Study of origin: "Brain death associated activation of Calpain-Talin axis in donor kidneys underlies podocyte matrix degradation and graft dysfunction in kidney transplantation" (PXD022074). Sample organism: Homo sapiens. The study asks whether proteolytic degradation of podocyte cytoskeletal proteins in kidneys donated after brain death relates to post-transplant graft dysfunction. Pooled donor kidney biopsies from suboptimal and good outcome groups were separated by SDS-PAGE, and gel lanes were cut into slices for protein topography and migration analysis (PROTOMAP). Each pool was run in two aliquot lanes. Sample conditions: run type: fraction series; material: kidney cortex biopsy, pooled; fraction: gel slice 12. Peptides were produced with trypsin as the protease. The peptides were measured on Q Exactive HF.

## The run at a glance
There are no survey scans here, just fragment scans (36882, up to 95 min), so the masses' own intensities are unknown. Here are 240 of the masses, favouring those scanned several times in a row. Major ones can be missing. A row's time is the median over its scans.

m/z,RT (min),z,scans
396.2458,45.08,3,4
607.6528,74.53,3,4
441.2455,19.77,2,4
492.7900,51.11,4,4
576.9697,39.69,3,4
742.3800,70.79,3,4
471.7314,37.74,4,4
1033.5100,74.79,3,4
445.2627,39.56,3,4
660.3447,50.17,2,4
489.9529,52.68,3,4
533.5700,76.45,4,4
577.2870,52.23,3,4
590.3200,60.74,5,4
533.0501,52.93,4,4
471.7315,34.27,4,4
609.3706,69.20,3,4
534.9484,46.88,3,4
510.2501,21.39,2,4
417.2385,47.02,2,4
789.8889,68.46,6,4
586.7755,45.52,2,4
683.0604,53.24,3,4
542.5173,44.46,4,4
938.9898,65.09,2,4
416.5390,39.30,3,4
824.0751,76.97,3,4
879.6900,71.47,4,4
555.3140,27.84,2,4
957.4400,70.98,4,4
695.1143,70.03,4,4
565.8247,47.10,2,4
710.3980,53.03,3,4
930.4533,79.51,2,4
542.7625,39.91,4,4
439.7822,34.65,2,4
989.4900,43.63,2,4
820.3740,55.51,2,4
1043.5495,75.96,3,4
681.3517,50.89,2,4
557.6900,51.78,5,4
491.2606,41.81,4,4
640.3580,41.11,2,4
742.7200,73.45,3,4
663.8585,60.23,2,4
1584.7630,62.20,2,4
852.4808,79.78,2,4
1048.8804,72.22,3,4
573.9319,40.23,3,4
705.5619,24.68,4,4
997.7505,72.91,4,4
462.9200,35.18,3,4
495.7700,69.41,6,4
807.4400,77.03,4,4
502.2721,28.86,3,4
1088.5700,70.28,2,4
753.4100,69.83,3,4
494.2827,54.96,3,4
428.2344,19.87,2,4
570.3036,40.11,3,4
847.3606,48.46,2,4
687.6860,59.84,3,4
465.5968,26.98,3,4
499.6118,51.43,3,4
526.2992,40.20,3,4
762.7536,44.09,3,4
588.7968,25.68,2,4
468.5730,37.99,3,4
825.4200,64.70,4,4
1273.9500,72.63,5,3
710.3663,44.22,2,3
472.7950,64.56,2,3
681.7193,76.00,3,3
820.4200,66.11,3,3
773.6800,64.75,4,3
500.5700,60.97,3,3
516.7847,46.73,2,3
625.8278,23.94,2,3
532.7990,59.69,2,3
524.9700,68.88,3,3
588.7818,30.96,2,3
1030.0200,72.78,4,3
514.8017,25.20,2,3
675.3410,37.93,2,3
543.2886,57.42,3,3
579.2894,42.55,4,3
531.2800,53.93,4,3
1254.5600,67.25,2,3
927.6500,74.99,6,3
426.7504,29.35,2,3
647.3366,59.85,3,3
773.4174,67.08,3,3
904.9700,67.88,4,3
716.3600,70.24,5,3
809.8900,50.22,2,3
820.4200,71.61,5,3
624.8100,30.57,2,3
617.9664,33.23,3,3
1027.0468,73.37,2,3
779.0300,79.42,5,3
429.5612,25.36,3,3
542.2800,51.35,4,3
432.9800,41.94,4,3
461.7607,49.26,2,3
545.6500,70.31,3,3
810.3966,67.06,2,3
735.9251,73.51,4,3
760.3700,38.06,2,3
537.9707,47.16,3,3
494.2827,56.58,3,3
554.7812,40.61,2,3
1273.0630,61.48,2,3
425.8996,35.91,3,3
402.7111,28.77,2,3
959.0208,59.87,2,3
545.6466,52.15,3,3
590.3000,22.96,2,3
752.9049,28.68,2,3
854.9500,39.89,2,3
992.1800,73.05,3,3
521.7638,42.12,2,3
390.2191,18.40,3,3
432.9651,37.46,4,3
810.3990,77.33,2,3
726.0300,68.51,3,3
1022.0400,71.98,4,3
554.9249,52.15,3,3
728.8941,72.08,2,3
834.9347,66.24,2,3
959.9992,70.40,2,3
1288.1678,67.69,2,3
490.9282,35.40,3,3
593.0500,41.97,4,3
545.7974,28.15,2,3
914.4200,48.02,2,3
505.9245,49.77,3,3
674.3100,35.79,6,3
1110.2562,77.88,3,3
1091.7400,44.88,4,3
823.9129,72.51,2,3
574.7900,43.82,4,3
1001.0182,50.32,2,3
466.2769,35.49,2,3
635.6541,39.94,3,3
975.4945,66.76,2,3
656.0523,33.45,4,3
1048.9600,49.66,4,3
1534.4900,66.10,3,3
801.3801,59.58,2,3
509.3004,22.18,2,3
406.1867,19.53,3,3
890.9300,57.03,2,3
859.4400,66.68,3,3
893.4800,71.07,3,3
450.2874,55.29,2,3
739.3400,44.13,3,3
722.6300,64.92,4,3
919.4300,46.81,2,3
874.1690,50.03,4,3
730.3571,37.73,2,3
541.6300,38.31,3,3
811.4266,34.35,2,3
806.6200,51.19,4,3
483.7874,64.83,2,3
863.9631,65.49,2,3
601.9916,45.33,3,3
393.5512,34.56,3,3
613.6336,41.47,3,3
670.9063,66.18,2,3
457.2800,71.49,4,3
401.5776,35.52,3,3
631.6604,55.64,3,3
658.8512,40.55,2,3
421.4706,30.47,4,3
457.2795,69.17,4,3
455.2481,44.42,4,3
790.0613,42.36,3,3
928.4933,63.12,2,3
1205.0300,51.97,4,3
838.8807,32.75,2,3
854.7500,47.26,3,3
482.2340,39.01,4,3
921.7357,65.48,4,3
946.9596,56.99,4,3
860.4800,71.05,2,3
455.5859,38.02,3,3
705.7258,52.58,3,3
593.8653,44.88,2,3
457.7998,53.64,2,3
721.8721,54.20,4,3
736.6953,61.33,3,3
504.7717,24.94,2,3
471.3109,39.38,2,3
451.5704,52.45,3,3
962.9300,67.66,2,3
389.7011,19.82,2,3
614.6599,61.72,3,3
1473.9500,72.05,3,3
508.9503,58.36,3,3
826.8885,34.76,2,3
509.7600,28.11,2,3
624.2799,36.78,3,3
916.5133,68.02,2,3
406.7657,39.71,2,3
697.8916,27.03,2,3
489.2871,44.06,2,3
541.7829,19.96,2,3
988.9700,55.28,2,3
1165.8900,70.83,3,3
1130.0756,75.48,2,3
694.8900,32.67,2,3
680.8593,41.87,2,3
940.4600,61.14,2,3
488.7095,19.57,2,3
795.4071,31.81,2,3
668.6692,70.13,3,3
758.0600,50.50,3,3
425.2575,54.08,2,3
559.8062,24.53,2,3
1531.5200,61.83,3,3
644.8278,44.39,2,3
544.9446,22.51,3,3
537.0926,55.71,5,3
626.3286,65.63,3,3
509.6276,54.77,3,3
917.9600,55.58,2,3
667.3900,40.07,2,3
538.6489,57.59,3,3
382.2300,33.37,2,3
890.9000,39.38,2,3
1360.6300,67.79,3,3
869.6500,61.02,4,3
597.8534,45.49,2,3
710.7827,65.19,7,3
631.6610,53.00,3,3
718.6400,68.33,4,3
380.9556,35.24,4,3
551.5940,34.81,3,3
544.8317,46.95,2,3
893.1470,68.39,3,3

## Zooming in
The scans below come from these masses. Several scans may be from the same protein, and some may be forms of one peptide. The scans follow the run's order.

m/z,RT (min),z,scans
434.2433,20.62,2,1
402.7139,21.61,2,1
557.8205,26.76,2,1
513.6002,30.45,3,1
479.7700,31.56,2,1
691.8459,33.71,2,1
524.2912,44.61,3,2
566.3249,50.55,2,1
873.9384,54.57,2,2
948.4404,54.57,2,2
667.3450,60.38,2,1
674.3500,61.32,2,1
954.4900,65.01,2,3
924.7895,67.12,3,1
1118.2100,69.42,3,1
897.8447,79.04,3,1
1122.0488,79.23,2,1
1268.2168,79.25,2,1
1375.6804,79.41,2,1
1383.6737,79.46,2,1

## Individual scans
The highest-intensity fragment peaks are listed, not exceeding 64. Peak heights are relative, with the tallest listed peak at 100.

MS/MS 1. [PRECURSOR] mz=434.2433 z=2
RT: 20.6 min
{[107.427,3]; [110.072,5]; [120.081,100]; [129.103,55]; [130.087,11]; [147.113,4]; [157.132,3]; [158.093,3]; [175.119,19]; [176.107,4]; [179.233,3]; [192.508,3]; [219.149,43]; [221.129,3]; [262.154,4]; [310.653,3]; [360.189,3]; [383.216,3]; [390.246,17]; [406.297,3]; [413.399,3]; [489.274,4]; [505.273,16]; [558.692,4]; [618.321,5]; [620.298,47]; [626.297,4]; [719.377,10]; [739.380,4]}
Assignments: no ion series assigned
Peptide call: no peptide assigned

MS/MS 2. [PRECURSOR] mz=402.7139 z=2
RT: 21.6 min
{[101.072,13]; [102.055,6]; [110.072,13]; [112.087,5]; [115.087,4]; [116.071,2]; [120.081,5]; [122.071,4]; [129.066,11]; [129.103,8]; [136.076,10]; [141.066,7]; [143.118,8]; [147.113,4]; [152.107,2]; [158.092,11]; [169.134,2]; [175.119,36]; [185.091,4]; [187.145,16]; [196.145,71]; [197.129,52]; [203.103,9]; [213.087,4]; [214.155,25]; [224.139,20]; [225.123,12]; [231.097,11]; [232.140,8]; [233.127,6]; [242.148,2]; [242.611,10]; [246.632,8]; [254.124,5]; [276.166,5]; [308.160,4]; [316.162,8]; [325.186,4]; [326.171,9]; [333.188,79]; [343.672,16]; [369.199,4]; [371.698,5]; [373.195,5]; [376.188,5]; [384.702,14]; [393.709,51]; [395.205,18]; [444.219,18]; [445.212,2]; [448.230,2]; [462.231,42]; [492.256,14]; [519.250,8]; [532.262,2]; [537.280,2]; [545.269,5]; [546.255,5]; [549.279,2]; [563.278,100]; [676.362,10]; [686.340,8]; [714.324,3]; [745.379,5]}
Assignments:
175.119	y(1)
276.166	y(2)
333.188	y(3)
462.231	y(4)
563.278	y(5)
676.362	y(6)
242.148	b(2)
158.092	y(1)-NH3
316.162	y(3)-NH3
444.219	y(4)-H2O
545.269	y(5)-H2O
546.255	y(5)-NH3
224.139	b(2)-H2O
225.123	b(2)-NH3
325.186	b(3)-H2O
326.171	b(3)-NH3
101.072	a(1)
214.155	a(2)
393.709	p-H2O²⁺
203.103	internal TE-CO
213.087	internal TE-H2O
231.097	internal TE
102.055	imm E
112.087	imm R-NH3
Peptide call: QLTEGTR
Confidence in the match: 99%

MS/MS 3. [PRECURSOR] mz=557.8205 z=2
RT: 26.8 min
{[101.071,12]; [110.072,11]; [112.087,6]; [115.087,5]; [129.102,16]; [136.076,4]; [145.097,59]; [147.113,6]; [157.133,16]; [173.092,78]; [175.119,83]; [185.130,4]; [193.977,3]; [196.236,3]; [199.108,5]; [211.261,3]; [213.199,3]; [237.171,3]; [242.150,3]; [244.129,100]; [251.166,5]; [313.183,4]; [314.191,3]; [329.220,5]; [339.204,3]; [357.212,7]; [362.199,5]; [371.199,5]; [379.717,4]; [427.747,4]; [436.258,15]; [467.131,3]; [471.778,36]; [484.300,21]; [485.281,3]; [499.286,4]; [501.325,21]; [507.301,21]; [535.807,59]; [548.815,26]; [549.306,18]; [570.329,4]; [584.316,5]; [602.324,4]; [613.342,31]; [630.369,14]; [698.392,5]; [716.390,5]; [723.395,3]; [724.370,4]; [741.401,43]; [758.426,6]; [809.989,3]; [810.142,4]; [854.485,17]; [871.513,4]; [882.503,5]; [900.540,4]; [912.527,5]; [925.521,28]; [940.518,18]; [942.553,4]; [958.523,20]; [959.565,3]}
Assignments:
175.119	y(1)
501.325	y(4)
630.369	y(5)
758.426	y(6)
379.717	y(6)²⁺
871.513	y(7)
436.258	y(7)²⁺
942.553	y(8)
471.778	y(8)²⁺
507.301	y(9)²⁺
173.092	b(2)
244.129	b(3)
357.212	b(4)
940.518	b(9)
314.191	y(2)-NH3
484.300	y(4)-NH3
613.342	y(5)-NH3
741.401	y(6)-NH3
854.485	y(7)-NH3
427.747	y(7)-NH3²⁺
925.521	y(8)-NH3
339.204	b(4)-H2O
145.097	a(2)
329.220	a(4)
912.527	a(9)
548.815	p-H2O²⁺
549.306	p-NH3²⁺
157.133	internal AL-CO
185.130	internal AL
242.150	internal LQ
101.071	imm Q
112.087	imm R-NH3
Peptide call: TAALQEGLRR
Confidence in the match: 99%

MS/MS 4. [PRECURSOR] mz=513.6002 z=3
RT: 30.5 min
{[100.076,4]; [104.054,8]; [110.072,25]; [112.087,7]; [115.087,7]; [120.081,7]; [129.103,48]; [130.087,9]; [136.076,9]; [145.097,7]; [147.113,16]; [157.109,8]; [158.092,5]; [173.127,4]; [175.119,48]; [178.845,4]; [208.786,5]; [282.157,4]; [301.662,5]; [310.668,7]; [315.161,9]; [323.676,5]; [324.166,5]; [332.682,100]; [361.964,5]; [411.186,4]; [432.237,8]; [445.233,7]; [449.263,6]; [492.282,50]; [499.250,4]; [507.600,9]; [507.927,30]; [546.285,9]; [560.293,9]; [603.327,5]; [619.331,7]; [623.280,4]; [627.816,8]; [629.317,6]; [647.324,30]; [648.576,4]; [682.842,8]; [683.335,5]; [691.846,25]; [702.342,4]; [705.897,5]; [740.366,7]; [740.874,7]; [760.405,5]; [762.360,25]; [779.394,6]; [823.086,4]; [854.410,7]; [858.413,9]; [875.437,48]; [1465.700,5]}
Assignments:
175.119	y(1)
282.157	y(4)²⁺
332.682	y(5)²⁺
627.816	y(10)²⁺
691.846	y(11)²⁺
432.237	b(3)
560.293	b(4)
647.324	b(5)
324.166	b(5)²⁺
760.405	b(6)
875.437	b(7)
682.842	b(11)²⁺
157.109	y(1)-H2O
158.092	y(1)-NH3
445.233	y(3)-NH3
546.285	y(4)-NH3
323.676	y(5)-H2O²⁺
762.360	y(6)-NH3
683.335	y(11)-NH3²⁺
629.317	b(5)-H2O
315.161	b(5)-H2O²⁺
858.413	b(7)-NH3
619.331	a(5)
507.600	p-H2O³⁺
507.927	p-NH3³⁺
104.054	imm M
112.087	imm R-NH3
120.081	imm F
Peptide call: RQFQSLDTTMRR
Confidence in the match: 99%

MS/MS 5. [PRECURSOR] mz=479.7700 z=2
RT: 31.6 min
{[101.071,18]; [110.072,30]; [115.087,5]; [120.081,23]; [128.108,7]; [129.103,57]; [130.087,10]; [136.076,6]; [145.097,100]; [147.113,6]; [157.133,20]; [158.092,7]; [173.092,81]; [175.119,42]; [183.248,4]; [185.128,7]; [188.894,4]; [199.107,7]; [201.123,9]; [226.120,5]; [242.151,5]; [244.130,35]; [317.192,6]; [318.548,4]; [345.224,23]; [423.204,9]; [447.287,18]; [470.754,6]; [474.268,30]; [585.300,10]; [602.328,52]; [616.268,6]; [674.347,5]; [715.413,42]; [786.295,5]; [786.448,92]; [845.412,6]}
Against scan 3, this peptide measures about 156.10 Da lighter. Recurring here: that scan's b(2), b(3) and y(1). Shifted by that mass: scan 3's y(4) to 345.224 (y(3) here), y(5) to 474.268 (y(4) here), y(6) to 602.328 (y(5) here), y(7) to 715.413 (y(6) here), y(8) to 786.448 (y(7) here).
Assignments:
175.119	y(1)
345.224	y(3)
474.268	y(4)
602.328	y(5)
715.413	y(6)
786.448	y(7)
173.092	b(2)
244.130	b(3)
158.092	y(1)-NH3
585.300	y(5)-NH3
226.120	b(3)-H2O
145.097	a(2)
157.133	internal AL-CO
185.128	internal AL
242.151	internal LQ
101.071	imm Q
Peptide call: TAALQEGLR
Confidence in the match: 99%

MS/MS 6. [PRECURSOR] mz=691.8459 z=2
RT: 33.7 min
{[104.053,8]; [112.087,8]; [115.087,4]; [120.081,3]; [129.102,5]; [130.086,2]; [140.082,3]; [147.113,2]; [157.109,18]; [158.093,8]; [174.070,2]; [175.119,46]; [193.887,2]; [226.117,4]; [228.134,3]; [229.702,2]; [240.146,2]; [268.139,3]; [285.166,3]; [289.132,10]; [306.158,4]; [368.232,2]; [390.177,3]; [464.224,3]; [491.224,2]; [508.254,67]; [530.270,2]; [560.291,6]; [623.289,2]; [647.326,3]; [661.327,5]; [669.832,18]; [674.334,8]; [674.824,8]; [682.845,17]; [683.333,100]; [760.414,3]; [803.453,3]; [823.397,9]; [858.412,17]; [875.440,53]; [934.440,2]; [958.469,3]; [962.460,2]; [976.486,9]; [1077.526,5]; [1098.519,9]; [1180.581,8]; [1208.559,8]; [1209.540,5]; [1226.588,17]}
Against scan 4, this peptide measures about 156.10 Da lighter. Shared peaks include scan 4's b(4), b(5), b(6), b(7) and y(1).
Assignments:
175.119	y(1)
306.158	y(2)
508.254	y(4)
623.289	y(5)
823.397	y(7)
1098.519	y(9)
1226.588	y(10)
285.166	b(2)
560.291	b(4)
647.326	b(5)
760.414	b(6)
875.440	b(7)
976.486	b(8)
1077.526	b(9)
1208.559	b(10)
157.109	y(1)-H2O
158.093	y(1)-NH3
289.132	y(2)-NH3
390.177	y(3)-NH3
491.224	y(4)-NH3
934.440	y(8)-NH3
1209.540	y(10)-NH3
268.139	b(2)-NH3
858.412	b(7)-NH3
958.469	b(8)-H2O
530.270	b(9)-H2O²⁺
1180.581	a(10)
682.845	p-H2O²⁺
683.333	p-NH3²⁺
104.053	imm M
112.087	imm R-NH3
120.081	imm F
Peptide call: RQFQSLDTTMR
Confidence in the match: 99%

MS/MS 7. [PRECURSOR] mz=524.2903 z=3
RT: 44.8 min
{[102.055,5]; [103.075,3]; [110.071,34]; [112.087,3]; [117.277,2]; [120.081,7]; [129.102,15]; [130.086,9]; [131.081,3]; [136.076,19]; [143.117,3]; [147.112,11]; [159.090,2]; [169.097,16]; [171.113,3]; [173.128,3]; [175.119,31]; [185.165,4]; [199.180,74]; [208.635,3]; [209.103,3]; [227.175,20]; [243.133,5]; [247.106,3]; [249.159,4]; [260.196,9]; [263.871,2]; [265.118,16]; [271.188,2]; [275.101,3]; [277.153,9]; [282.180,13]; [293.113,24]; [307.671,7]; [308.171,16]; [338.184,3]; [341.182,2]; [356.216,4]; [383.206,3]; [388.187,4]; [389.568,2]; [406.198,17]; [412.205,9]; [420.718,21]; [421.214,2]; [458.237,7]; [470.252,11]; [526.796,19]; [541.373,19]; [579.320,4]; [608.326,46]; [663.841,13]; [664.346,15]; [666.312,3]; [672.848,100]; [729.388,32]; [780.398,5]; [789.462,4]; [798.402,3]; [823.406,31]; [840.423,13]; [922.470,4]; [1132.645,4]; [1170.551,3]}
Assignments:
175.119	y(1)
458.237	y(4)
307.671	y(5)²⁺
840.423	y(7)
420.718	y(7)²⁺
470.252	y(8)²⁺
526.796	y(9)²⁺
608.326	y(10)²⁺
672.848	y(11)²⁺
729.388	y(12)²⁺
227.175	b(2)
356.216	b(3)
383.206	y(3)-H2O
823.406	y(7)-NH3
412.205	y(7)-NH3²⁺
922.470	y(8)-NH3
663.841	y(11)-H2O²⁺
199.180	a(2)
243.133	internal IE
249.159	internal YL-CO
265.118	internal EY-CO
275.101	internal EY-H2O
277.153	internal YL
293.113	internal EY
388.187	internal IEY-H2O
406.198	internal IEY
102.055	imm E
112.087	imm R-NH3
136.076	imm Y
664.346	y(11)-H2O²⁺ 13C
Peptide call: IIEYLVPERGPER
Confidence in the match: 99%

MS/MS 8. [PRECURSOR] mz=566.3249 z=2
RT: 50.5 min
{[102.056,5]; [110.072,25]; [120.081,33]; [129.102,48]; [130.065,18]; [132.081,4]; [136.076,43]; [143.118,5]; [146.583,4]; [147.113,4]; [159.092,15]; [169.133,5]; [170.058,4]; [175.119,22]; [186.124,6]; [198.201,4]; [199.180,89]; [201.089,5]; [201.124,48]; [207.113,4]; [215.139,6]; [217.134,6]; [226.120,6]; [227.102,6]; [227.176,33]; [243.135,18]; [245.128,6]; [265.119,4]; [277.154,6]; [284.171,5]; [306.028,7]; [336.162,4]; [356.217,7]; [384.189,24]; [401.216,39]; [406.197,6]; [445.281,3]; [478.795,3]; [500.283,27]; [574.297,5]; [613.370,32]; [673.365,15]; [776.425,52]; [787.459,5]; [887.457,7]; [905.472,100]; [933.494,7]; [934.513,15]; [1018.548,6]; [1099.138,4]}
Relative to scan 7, the neutral mass is about 439.21 Da lighter. The peaks in common include that scan's b(2), b(3) and y(1). Moved by the same mass: that scan's y(7) to 401.216 (y(3) here).
Assignments:
175.119	y(1)
401.216	y(3)
500.283	y(4)
613.370	y(5)
776.425	y(6)
905.472	y(7)
1018.548	y(8)
227.176	b(2)
356.217	b(3)
384.189	y(3)-NH3
887.457	y(7)-H2O
199.180	a(2)
215.139	internal IE-CO
227.102	internal PE
243.135	internal IE
277.154	internal YL
406.197	internal IEY
102.056	imm E
136.076	imm Y
Peptide call: IIEYLVPER
Confidence in the match: 99%

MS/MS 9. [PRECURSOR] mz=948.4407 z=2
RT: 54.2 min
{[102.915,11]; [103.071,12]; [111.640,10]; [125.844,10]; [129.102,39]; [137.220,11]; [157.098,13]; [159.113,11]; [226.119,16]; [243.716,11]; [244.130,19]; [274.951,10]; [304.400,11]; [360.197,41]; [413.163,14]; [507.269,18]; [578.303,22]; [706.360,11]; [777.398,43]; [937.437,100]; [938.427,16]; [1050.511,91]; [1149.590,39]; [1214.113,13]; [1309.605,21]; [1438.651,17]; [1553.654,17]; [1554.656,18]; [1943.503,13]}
Assignments:
360.197	y(3)
507.269	y(4)
578.303	y(5)
706.360	y(6)
777.398	y(7)
937.437	y(8)
1050.511	y(9)
1149.590	y(10)
1309.605	y(11)
1438.651	y(12)
1553.654	y(13)
157.098	b(2)
244.130	b(3)
226.119	b(3)-H2O
129.102	a(2)
1554.656	y(13) 13C
Peptide call: GVSVDEC(cam)VLC(cam)AQAFGQR
Confidence in the match: 99%

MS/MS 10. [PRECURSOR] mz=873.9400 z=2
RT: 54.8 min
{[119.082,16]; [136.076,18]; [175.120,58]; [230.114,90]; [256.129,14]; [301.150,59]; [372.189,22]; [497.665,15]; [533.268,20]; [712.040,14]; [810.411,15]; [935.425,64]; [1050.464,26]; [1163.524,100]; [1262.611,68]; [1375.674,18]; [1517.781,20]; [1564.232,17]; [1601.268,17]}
Assignments:
533.268	y(4)
935.425	y(7)
1050.464	y(8)
1163.524	y(9)
1262.611	y(10)
1375.674	y(11)
1517.781	y(13)
230.114	b(2)
301.150	b(3)
372.189	b(4)
Peptide call: TQAALVLDC(cam)LETRQE
Confidence in the match: 99%

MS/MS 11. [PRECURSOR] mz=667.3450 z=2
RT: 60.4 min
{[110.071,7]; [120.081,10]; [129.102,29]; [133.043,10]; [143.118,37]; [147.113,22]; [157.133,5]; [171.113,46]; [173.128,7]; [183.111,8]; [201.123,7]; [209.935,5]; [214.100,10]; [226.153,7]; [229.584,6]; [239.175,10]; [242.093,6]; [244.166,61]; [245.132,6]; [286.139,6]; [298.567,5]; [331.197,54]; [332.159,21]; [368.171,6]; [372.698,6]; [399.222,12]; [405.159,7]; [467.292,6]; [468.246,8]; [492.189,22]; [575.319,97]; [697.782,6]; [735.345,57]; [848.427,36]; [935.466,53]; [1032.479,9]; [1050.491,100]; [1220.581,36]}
Assignments:
147.113	y(1)
244.166	y(2)
331.197	y(3)
575.319	y(5)
735.345	y(6)
848.427	y(7)
935.466	y(8)
1050.491	y(9)
1220.581	y(11)
171.113	b(2)
399.222	b(4)
129.102	y(1)-H2O
226.153	y(2)-H2O
1032.479	y(9)-H2O
143.118	a(2)
173.128	internal SL-CO
183.111	internal SL-H2O
201.123	internal SL
286.139	internal GLD
332.159	internal PFS
405.159	internal C(cam)PF
492.189	internal C(cam)PFS
120.081	imm F
133.043	imm C(cam)
Peptide call: LGLDSLC(cam)PFSPK
Confidence in the match: 99%

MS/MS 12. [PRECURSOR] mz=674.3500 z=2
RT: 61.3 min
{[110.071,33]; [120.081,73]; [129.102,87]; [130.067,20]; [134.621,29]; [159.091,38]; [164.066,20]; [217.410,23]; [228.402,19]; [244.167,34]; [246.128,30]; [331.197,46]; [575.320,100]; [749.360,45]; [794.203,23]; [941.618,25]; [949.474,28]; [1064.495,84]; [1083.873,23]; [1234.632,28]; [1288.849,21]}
Against scan 11, this peptide measures about 14.01 Da heavier. Recurring here: scan 11's y(2), y(3) and y(5). Moved by the same mass: scan 11's y(6) to 749.360, y(8) to 949.474, y(9) to 1064.495.
Assignments:
244.167	y(2)
331.197	y(3)
575.320	y(5)
749.360	y(6)
949.474	y(8)
1064.495	y(9)
1234.632	y(11)
129.102	y(1)-H2O
120.081	imm F
Peptide call: LGLDSLC(pam)PFSPK
Confidence in the match: 90%

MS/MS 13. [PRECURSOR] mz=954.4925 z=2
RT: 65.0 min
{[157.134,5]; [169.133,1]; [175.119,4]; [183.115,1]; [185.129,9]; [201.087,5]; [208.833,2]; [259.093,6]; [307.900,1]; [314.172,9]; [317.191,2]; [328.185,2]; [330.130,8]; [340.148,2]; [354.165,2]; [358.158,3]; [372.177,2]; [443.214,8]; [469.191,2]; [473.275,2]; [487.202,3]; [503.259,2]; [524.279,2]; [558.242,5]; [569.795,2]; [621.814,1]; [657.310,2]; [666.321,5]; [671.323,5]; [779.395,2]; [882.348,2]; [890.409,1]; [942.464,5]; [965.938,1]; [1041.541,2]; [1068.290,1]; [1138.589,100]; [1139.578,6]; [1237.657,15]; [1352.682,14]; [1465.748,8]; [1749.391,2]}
Assignments:
175.119	y(1)
317.191	y(3)
503.259	y(5)
666.321	y(6)
779.395	y(7)
942.464	y(8)
1041.541	y(9)
1138.589	y(10)
569.795	y(10)²⁺
1237.657	y(11)
1352.682	y(12)
185.129	b(2)
314.172	b(3)
443.214	b(4)
671.323	b(6)
157.134	a(2)
201.087	internal AE
259.093	internal EE
328.185	internal LDV
330.130	internal AEE
340.148	internal ELD-H2O
354.165	internal EEL-H2O
358.158	internal ELD
372.177	internal EEL
473.275	internal PVYL
487.202	internal EELD
Peptide call: LAEELDVPVYLYGEAAR
Confidence in the match: 99%

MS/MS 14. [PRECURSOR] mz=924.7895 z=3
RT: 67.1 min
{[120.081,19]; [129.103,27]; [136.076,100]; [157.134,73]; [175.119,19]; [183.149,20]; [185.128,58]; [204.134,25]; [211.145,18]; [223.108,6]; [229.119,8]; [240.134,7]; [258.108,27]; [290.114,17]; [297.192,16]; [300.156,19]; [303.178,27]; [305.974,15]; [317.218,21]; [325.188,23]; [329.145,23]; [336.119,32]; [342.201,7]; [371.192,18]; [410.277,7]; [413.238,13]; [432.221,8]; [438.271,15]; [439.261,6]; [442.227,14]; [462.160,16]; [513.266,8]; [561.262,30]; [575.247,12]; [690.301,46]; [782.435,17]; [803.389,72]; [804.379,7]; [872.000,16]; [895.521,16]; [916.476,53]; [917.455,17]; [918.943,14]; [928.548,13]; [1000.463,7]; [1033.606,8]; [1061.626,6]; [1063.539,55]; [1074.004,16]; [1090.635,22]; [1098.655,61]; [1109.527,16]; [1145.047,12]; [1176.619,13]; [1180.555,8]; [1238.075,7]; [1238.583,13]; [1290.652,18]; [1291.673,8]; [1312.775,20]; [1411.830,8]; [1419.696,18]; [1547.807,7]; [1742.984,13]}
Assignments:
175.119	y(1)
303.178	y(2)
432.221	y(3)
561.262	y(4)
690.301	y(5)
803.389	y(6)
916.476	y(7)
1063.539	y(8)
1176.619	y(9)
1290.652	y(10)
1419.696	y(11)
1547.807	y(12)
918.943	y(14)²⁺
1000.463	y(15)²⁺
1074.004	y(16)²⁺
1109.527	y(17)²⁺
1145.047	y(18)²⁺
1180.555	y(19)²⁺
1238.075	y(20)²⁺
185.128	b(2)
413.238	b(4)
157.134	a(2)
229.119	internal LD
258.108	internal EQ
300.156	internal LDA
329.145	internal DAAA
342.201	internal LLD
371.192	internal LDAA
120.081	imm F
136.076	imm Y
1238.583	y(20)²⁺ 13C
Peptide call: ALLDAAAFYC(cam)EKENLFILEEEQR
Confidence in the match: 99%

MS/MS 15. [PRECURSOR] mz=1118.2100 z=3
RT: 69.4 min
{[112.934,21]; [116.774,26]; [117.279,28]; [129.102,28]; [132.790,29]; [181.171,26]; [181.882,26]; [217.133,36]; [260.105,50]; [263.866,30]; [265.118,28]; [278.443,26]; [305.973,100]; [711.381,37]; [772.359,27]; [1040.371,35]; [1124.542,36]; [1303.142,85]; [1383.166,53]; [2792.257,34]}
Assignments:
1124.542	y(20)²⁺
1303.142	y(23)²⁺
1383.166	y(24)²⁺
260.105	b(3)
Peptide call: MGALDVC(cam)PFIPVRGVSVDEC(cam)VLC(cam)AQAFGQR via the M+1 peak
Confidence in the match: 60%
Alternatives: something unlisted, probability 40%

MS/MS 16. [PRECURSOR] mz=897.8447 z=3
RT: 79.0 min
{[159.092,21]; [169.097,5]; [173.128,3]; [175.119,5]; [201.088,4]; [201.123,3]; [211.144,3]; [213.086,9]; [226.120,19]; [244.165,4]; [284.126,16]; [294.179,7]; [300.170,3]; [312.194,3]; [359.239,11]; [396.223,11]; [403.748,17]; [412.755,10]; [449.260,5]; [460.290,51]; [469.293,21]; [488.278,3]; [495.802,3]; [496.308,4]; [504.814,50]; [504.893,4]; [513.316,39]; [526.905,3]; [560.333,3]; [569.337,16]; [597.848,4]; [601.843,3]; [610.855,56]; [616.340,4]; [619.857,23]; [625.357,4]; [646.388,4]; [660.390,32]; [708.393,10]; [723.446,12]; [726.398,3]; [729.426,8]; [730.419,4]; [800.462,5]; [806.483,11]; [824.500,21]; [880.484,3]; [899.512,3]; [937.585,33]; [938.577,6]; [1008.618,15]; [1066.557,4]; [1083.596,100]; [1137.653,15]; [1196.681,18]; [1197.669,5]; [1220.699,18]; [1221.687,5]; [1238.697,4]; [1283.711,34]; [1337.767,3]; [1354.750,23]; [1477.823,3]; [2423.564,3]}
Assignments:
175.119	y(1)
359.239	y(3)
488.278	y(4)
616.340	y(5)
729.426	y(6)
800.462	y(7)
449.260	y(8)²⁺
1083.596	y(9)
1196.681	y(10)
1283.711	y(11)
1354.750	y(12)
513.316	b(5)
723.446	b(7)
824.500	b(8)
412.755	b(8)²⁺
937.585	b(9)
469.293	b(9)²⁺
1008.618	b(10)
504.814	b(10)²⁺
1137.653	b(11)
569.337	b(11)²⁺
1238.697	b(12)
619.857	b(12)²⁺
1337.767	b(13)
880.484	y(8)-NH3
1066.557	y(9)-NH3
806.483	b(8)-H2O
403.748	b(8)-H2O²⁺
460.290	b(9)-H2O²⁺
495.802	b(10)-H2O²⁺
496.308	b(10)-NH3²⁺
560.333	b(11)-H2O²⁺
1220.699	b(12)-H2O
1221.687	b(12)-NH3
610.855	b(12)-H2O²⁺
660.390	b(13)-H2O²⁺
1477.823	b(15)-H2O
169.097	internal PA
173.128	internal TV-CO
201.088	internal AE
201.123	internal TV
211.144	internal PL
294.179	internal PLT-H2O
300.170	internal LW
312.194	internal PLT
625.357	internal PLTLAE
159.092	imm W
Peptide call: RAVSVPLTLAETVASLWPALQELAR
Confidence in the match: 99%

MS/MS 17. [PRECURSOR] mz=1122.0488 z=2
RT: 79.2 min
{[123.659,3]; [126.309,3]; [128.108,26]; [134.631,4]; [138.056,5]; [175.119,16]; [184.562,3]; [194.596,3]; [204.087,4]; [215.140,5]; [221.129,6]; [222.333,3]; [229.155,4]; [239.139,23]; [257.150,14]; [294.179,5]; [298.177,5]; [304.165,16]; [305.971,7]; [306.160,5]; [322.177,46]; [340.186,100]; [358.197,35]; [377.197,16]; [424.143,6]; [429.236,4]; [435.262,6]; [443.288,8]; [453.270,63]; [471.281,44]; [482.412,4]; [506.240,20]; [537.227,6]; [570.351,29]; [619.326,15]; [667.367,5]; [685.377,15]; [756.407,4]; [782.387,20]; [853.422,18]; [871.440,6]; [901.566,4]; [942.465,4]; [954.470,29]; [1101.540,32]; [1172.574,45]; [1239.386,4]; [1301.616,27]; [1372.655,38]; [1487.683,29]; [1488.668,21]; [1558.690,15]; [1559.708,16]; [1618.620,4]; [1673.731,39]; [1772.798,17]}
Assignments:
175.119	y(1)
306.160	y(2)
377.197	y(3)
506.240	y(4)
619.326	y(5)
782.387	y(6)
853.422	y(7)
954.470	y(8)
1101.540	y(9)
1172.574	y(10)
1301.616	y(11)
1372.655	y(12)
1487.683	y(13)
1673.731	y(15)
1772.798	y(16)
257.150	b(2)
358.197	b(3)
471.281	b(4)
570.351	b(5)
685.377	b(6)
756.407	b(7)
871.440	b(8)
942.465	b(9)
239.139	b(2)-H2O
340.186	b(3)-H2O
453.270	b(4)-H2O
667.367	b(6)-H2O
128.108	a(1)
229.155	a(2)
443.288	a(4)
215.140	internal TL
429.236	internal TLVD
Peptide call: (ac)-LTTLVDADAEAFTAYLEAMR
Confidence in the match: 90%

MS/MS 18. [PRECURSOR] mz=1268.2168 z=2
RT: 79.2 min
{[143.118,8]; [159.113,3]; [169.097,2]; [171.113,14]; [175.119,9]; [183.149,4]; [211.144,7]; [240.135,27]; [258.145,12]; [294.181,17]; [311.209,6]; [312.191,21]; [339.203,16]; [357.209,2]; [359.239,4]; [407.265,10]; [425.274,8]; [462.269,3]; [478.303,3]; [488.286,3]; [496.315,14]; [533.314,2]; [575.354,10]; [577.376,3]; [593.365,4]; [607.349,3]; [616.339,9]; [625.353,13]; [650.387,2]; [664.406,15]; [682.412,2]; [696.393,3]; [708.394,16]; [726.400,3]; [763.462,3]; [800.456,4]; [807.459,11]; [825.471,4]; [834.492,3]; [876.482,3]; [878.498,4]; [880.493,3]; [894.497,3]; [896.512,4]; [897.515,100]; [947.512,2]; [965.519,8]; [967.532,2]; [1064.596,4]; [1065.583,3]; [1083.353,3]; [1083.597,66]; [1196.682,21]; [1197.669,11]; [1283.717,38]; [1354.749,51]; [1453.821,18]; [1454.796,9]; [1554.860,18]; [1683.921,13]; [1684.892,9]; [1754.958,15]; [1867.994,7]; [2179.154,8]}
Against scan 16, this peptide measures about 156.09 Da lighter. The peaks in common include scan 16's y(3), y(4), y(5), y(7), y(9), y(10), y(11) and y(12).
Assignments:
175.119	y(1)
359.239	y(3)
488.286	y(4)
616.339	y(5)
800.456	y(7)
897.515	y(8)
1083.597	y(9)
1196.682	y(10)
1283.717	y(11)
1354.749	y(12)
1453.821	y(13)
1554.860	y(14)
1683.921	y(15)
1754.958	y(16)
1867.994	y(17)
171.113	b(2)
258.145	b(3)
357.209	b(4)
880.493	y(8)-NH3
1065.583	y(9)-H2O
240.135	b(3)-H2O
339.203	b(4)-H2O
650.387	b(7)-H2O
763.462	b(8)-H2O
834.492	b(9)-H2O
1064.596	b(11)-H2O
143.118	a(2)
169.097	internal PA
183.149	internal PL-CO
211.144	internal PL
294.181	internal PLT-H2O
312.191	internal PLT
425.274	internal PLTL
496.315	internal PLTLA
625.353	internal PLTLAE
Peptide call: AVSVPLTLAETVASLWPALQELAR
Confidence in the match: 99%

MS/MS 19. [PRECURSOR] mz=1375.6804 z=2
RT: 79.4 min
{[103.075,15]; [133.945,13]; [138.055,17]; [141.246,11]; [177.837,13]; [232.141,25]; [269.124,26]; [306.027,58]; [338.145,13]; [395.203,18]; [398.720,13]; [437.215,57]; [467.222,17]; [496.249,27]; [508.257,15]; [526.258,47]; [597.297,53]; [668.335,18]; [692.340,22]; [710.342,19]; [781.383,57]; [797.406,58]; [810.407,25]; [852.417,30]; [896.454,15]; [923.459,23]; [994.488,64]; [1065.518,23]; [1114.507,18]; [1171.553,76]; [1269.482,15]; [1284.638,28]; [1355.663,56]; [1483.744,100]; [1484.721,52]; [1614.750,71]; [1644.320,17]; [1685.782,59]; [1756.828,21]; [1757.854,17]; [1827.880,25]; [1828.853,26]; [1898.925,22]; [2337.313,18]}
Assignments:
232.141	y(2)
395.203	y(3)
496.249	y(4)
797.406	y(7)
896.454	y(8)
1171.553	y(11)
1284.638	y(12)
1355.663	y(13)
1483.744	y(15)
1614.750	y(16)
1685.782	y(17)
1756.828	y(18)
1827.880	y(19)
1898.925	y(20)
467.222	b(6)
710.342	b(9)
781.383	b(10)
852.417	b(11)
923.459	b(12)
994.488	b(13)
1065.518	b(14)
692.340	b(9)-H2O
269.124	internal PGGG
Peptide call: (+26)-SAAPGGGSVAAAAAAMGAALGSMVGLMTYGR
Confidence in the match: 55%
Alternatives: something unlisted, probability 45%

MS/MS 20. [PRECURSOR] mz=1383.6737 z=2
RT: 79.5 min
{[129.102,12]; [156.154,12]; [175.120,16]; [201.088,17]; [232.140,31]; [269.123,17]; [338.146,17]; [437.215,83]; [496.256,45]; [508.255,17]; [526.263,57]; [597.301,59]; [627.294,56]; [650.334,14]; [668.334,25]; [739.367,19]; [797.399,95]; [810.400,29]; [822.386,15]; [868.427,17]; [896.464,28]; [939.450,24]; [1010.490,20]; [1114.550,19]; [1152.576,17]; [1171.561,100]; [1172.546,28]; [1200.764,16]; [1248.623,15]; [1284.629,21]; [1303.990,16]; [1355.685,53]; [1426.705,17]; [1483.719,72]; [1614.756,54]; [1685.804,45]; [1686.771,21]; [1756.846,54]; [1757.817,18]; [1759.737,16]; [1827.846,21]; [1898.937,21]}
Assignments: no ion series assigned
Peptide call: unidentified

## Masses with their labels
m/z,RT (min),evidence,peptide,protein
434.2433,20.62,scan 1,unknown,-
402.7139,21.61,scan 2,QLTEGTR,BIN1
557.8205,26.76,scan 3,TAALQEGLRR,FTCD
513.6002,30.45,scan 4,RQFQSLDTTMRR,FTCD
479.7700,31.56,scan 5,TAALQEGLR,FTCD
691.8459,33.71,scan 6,RQFQSLDTTMR,FTCD
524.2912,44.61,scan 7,IIEYLVPERGPER,FTCD
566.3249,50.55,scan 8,IIEYLVPER,FTCD
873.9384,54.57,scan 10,TQAALVLDC(cam)LETRQE,FTCD
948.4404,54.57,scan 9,GVSVDEC(cam)VLC(cam)AQAFGQR,FTCD
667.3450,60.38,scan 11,LGLDSLC(cam)PFSPK,FTCD
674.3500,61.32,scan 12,LGLDSLC(pam)PFSPK,FTCD
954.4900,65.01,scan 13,LAEELDVPVYLYGEAAR,FTCD
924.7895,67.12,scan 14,ALLDAAAFYC(cam)EKENLFILEEEQR,FTCD
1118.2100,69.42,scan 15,MGALDVC(cam)PFIPVRGVSVDEC(cam)VLC(cam)AQAFGQR via the M+1 peak (uncertain),"FTCD, if the peptide is right"
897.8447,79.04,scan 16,RAVSVPLTLAETVASLWPALQELAR,FTCD
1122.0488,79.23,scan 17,(ac)-LTTLVDADAEAFTAYLEAMR,FTCD
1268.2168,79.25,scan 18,AVSVPLTLAETVASLWPALQELAR,FTCD
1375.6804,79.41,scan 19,(+26)-SAAPGGGSVAAAAAAMGAALGSMVGLMTYGR (uncertain),"FTCD, if the peptide is right"
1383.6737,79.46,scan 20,unknown,-

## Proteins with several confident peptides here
- Scans 3, 4, 5, 6, 7, 8, 9, 10, 11, 12, 13, 14, 16, 17 and 18: 14 peptides of Formimidoyltransferase-cyclodeaminase (FTCD, O95954). These scans cover residues 98-131, 277-299, 307-318, 321-333, 382-393, 405-424, 437-470 and 527-541 of its 541 residues. Scans 15 and 19 may belong here too.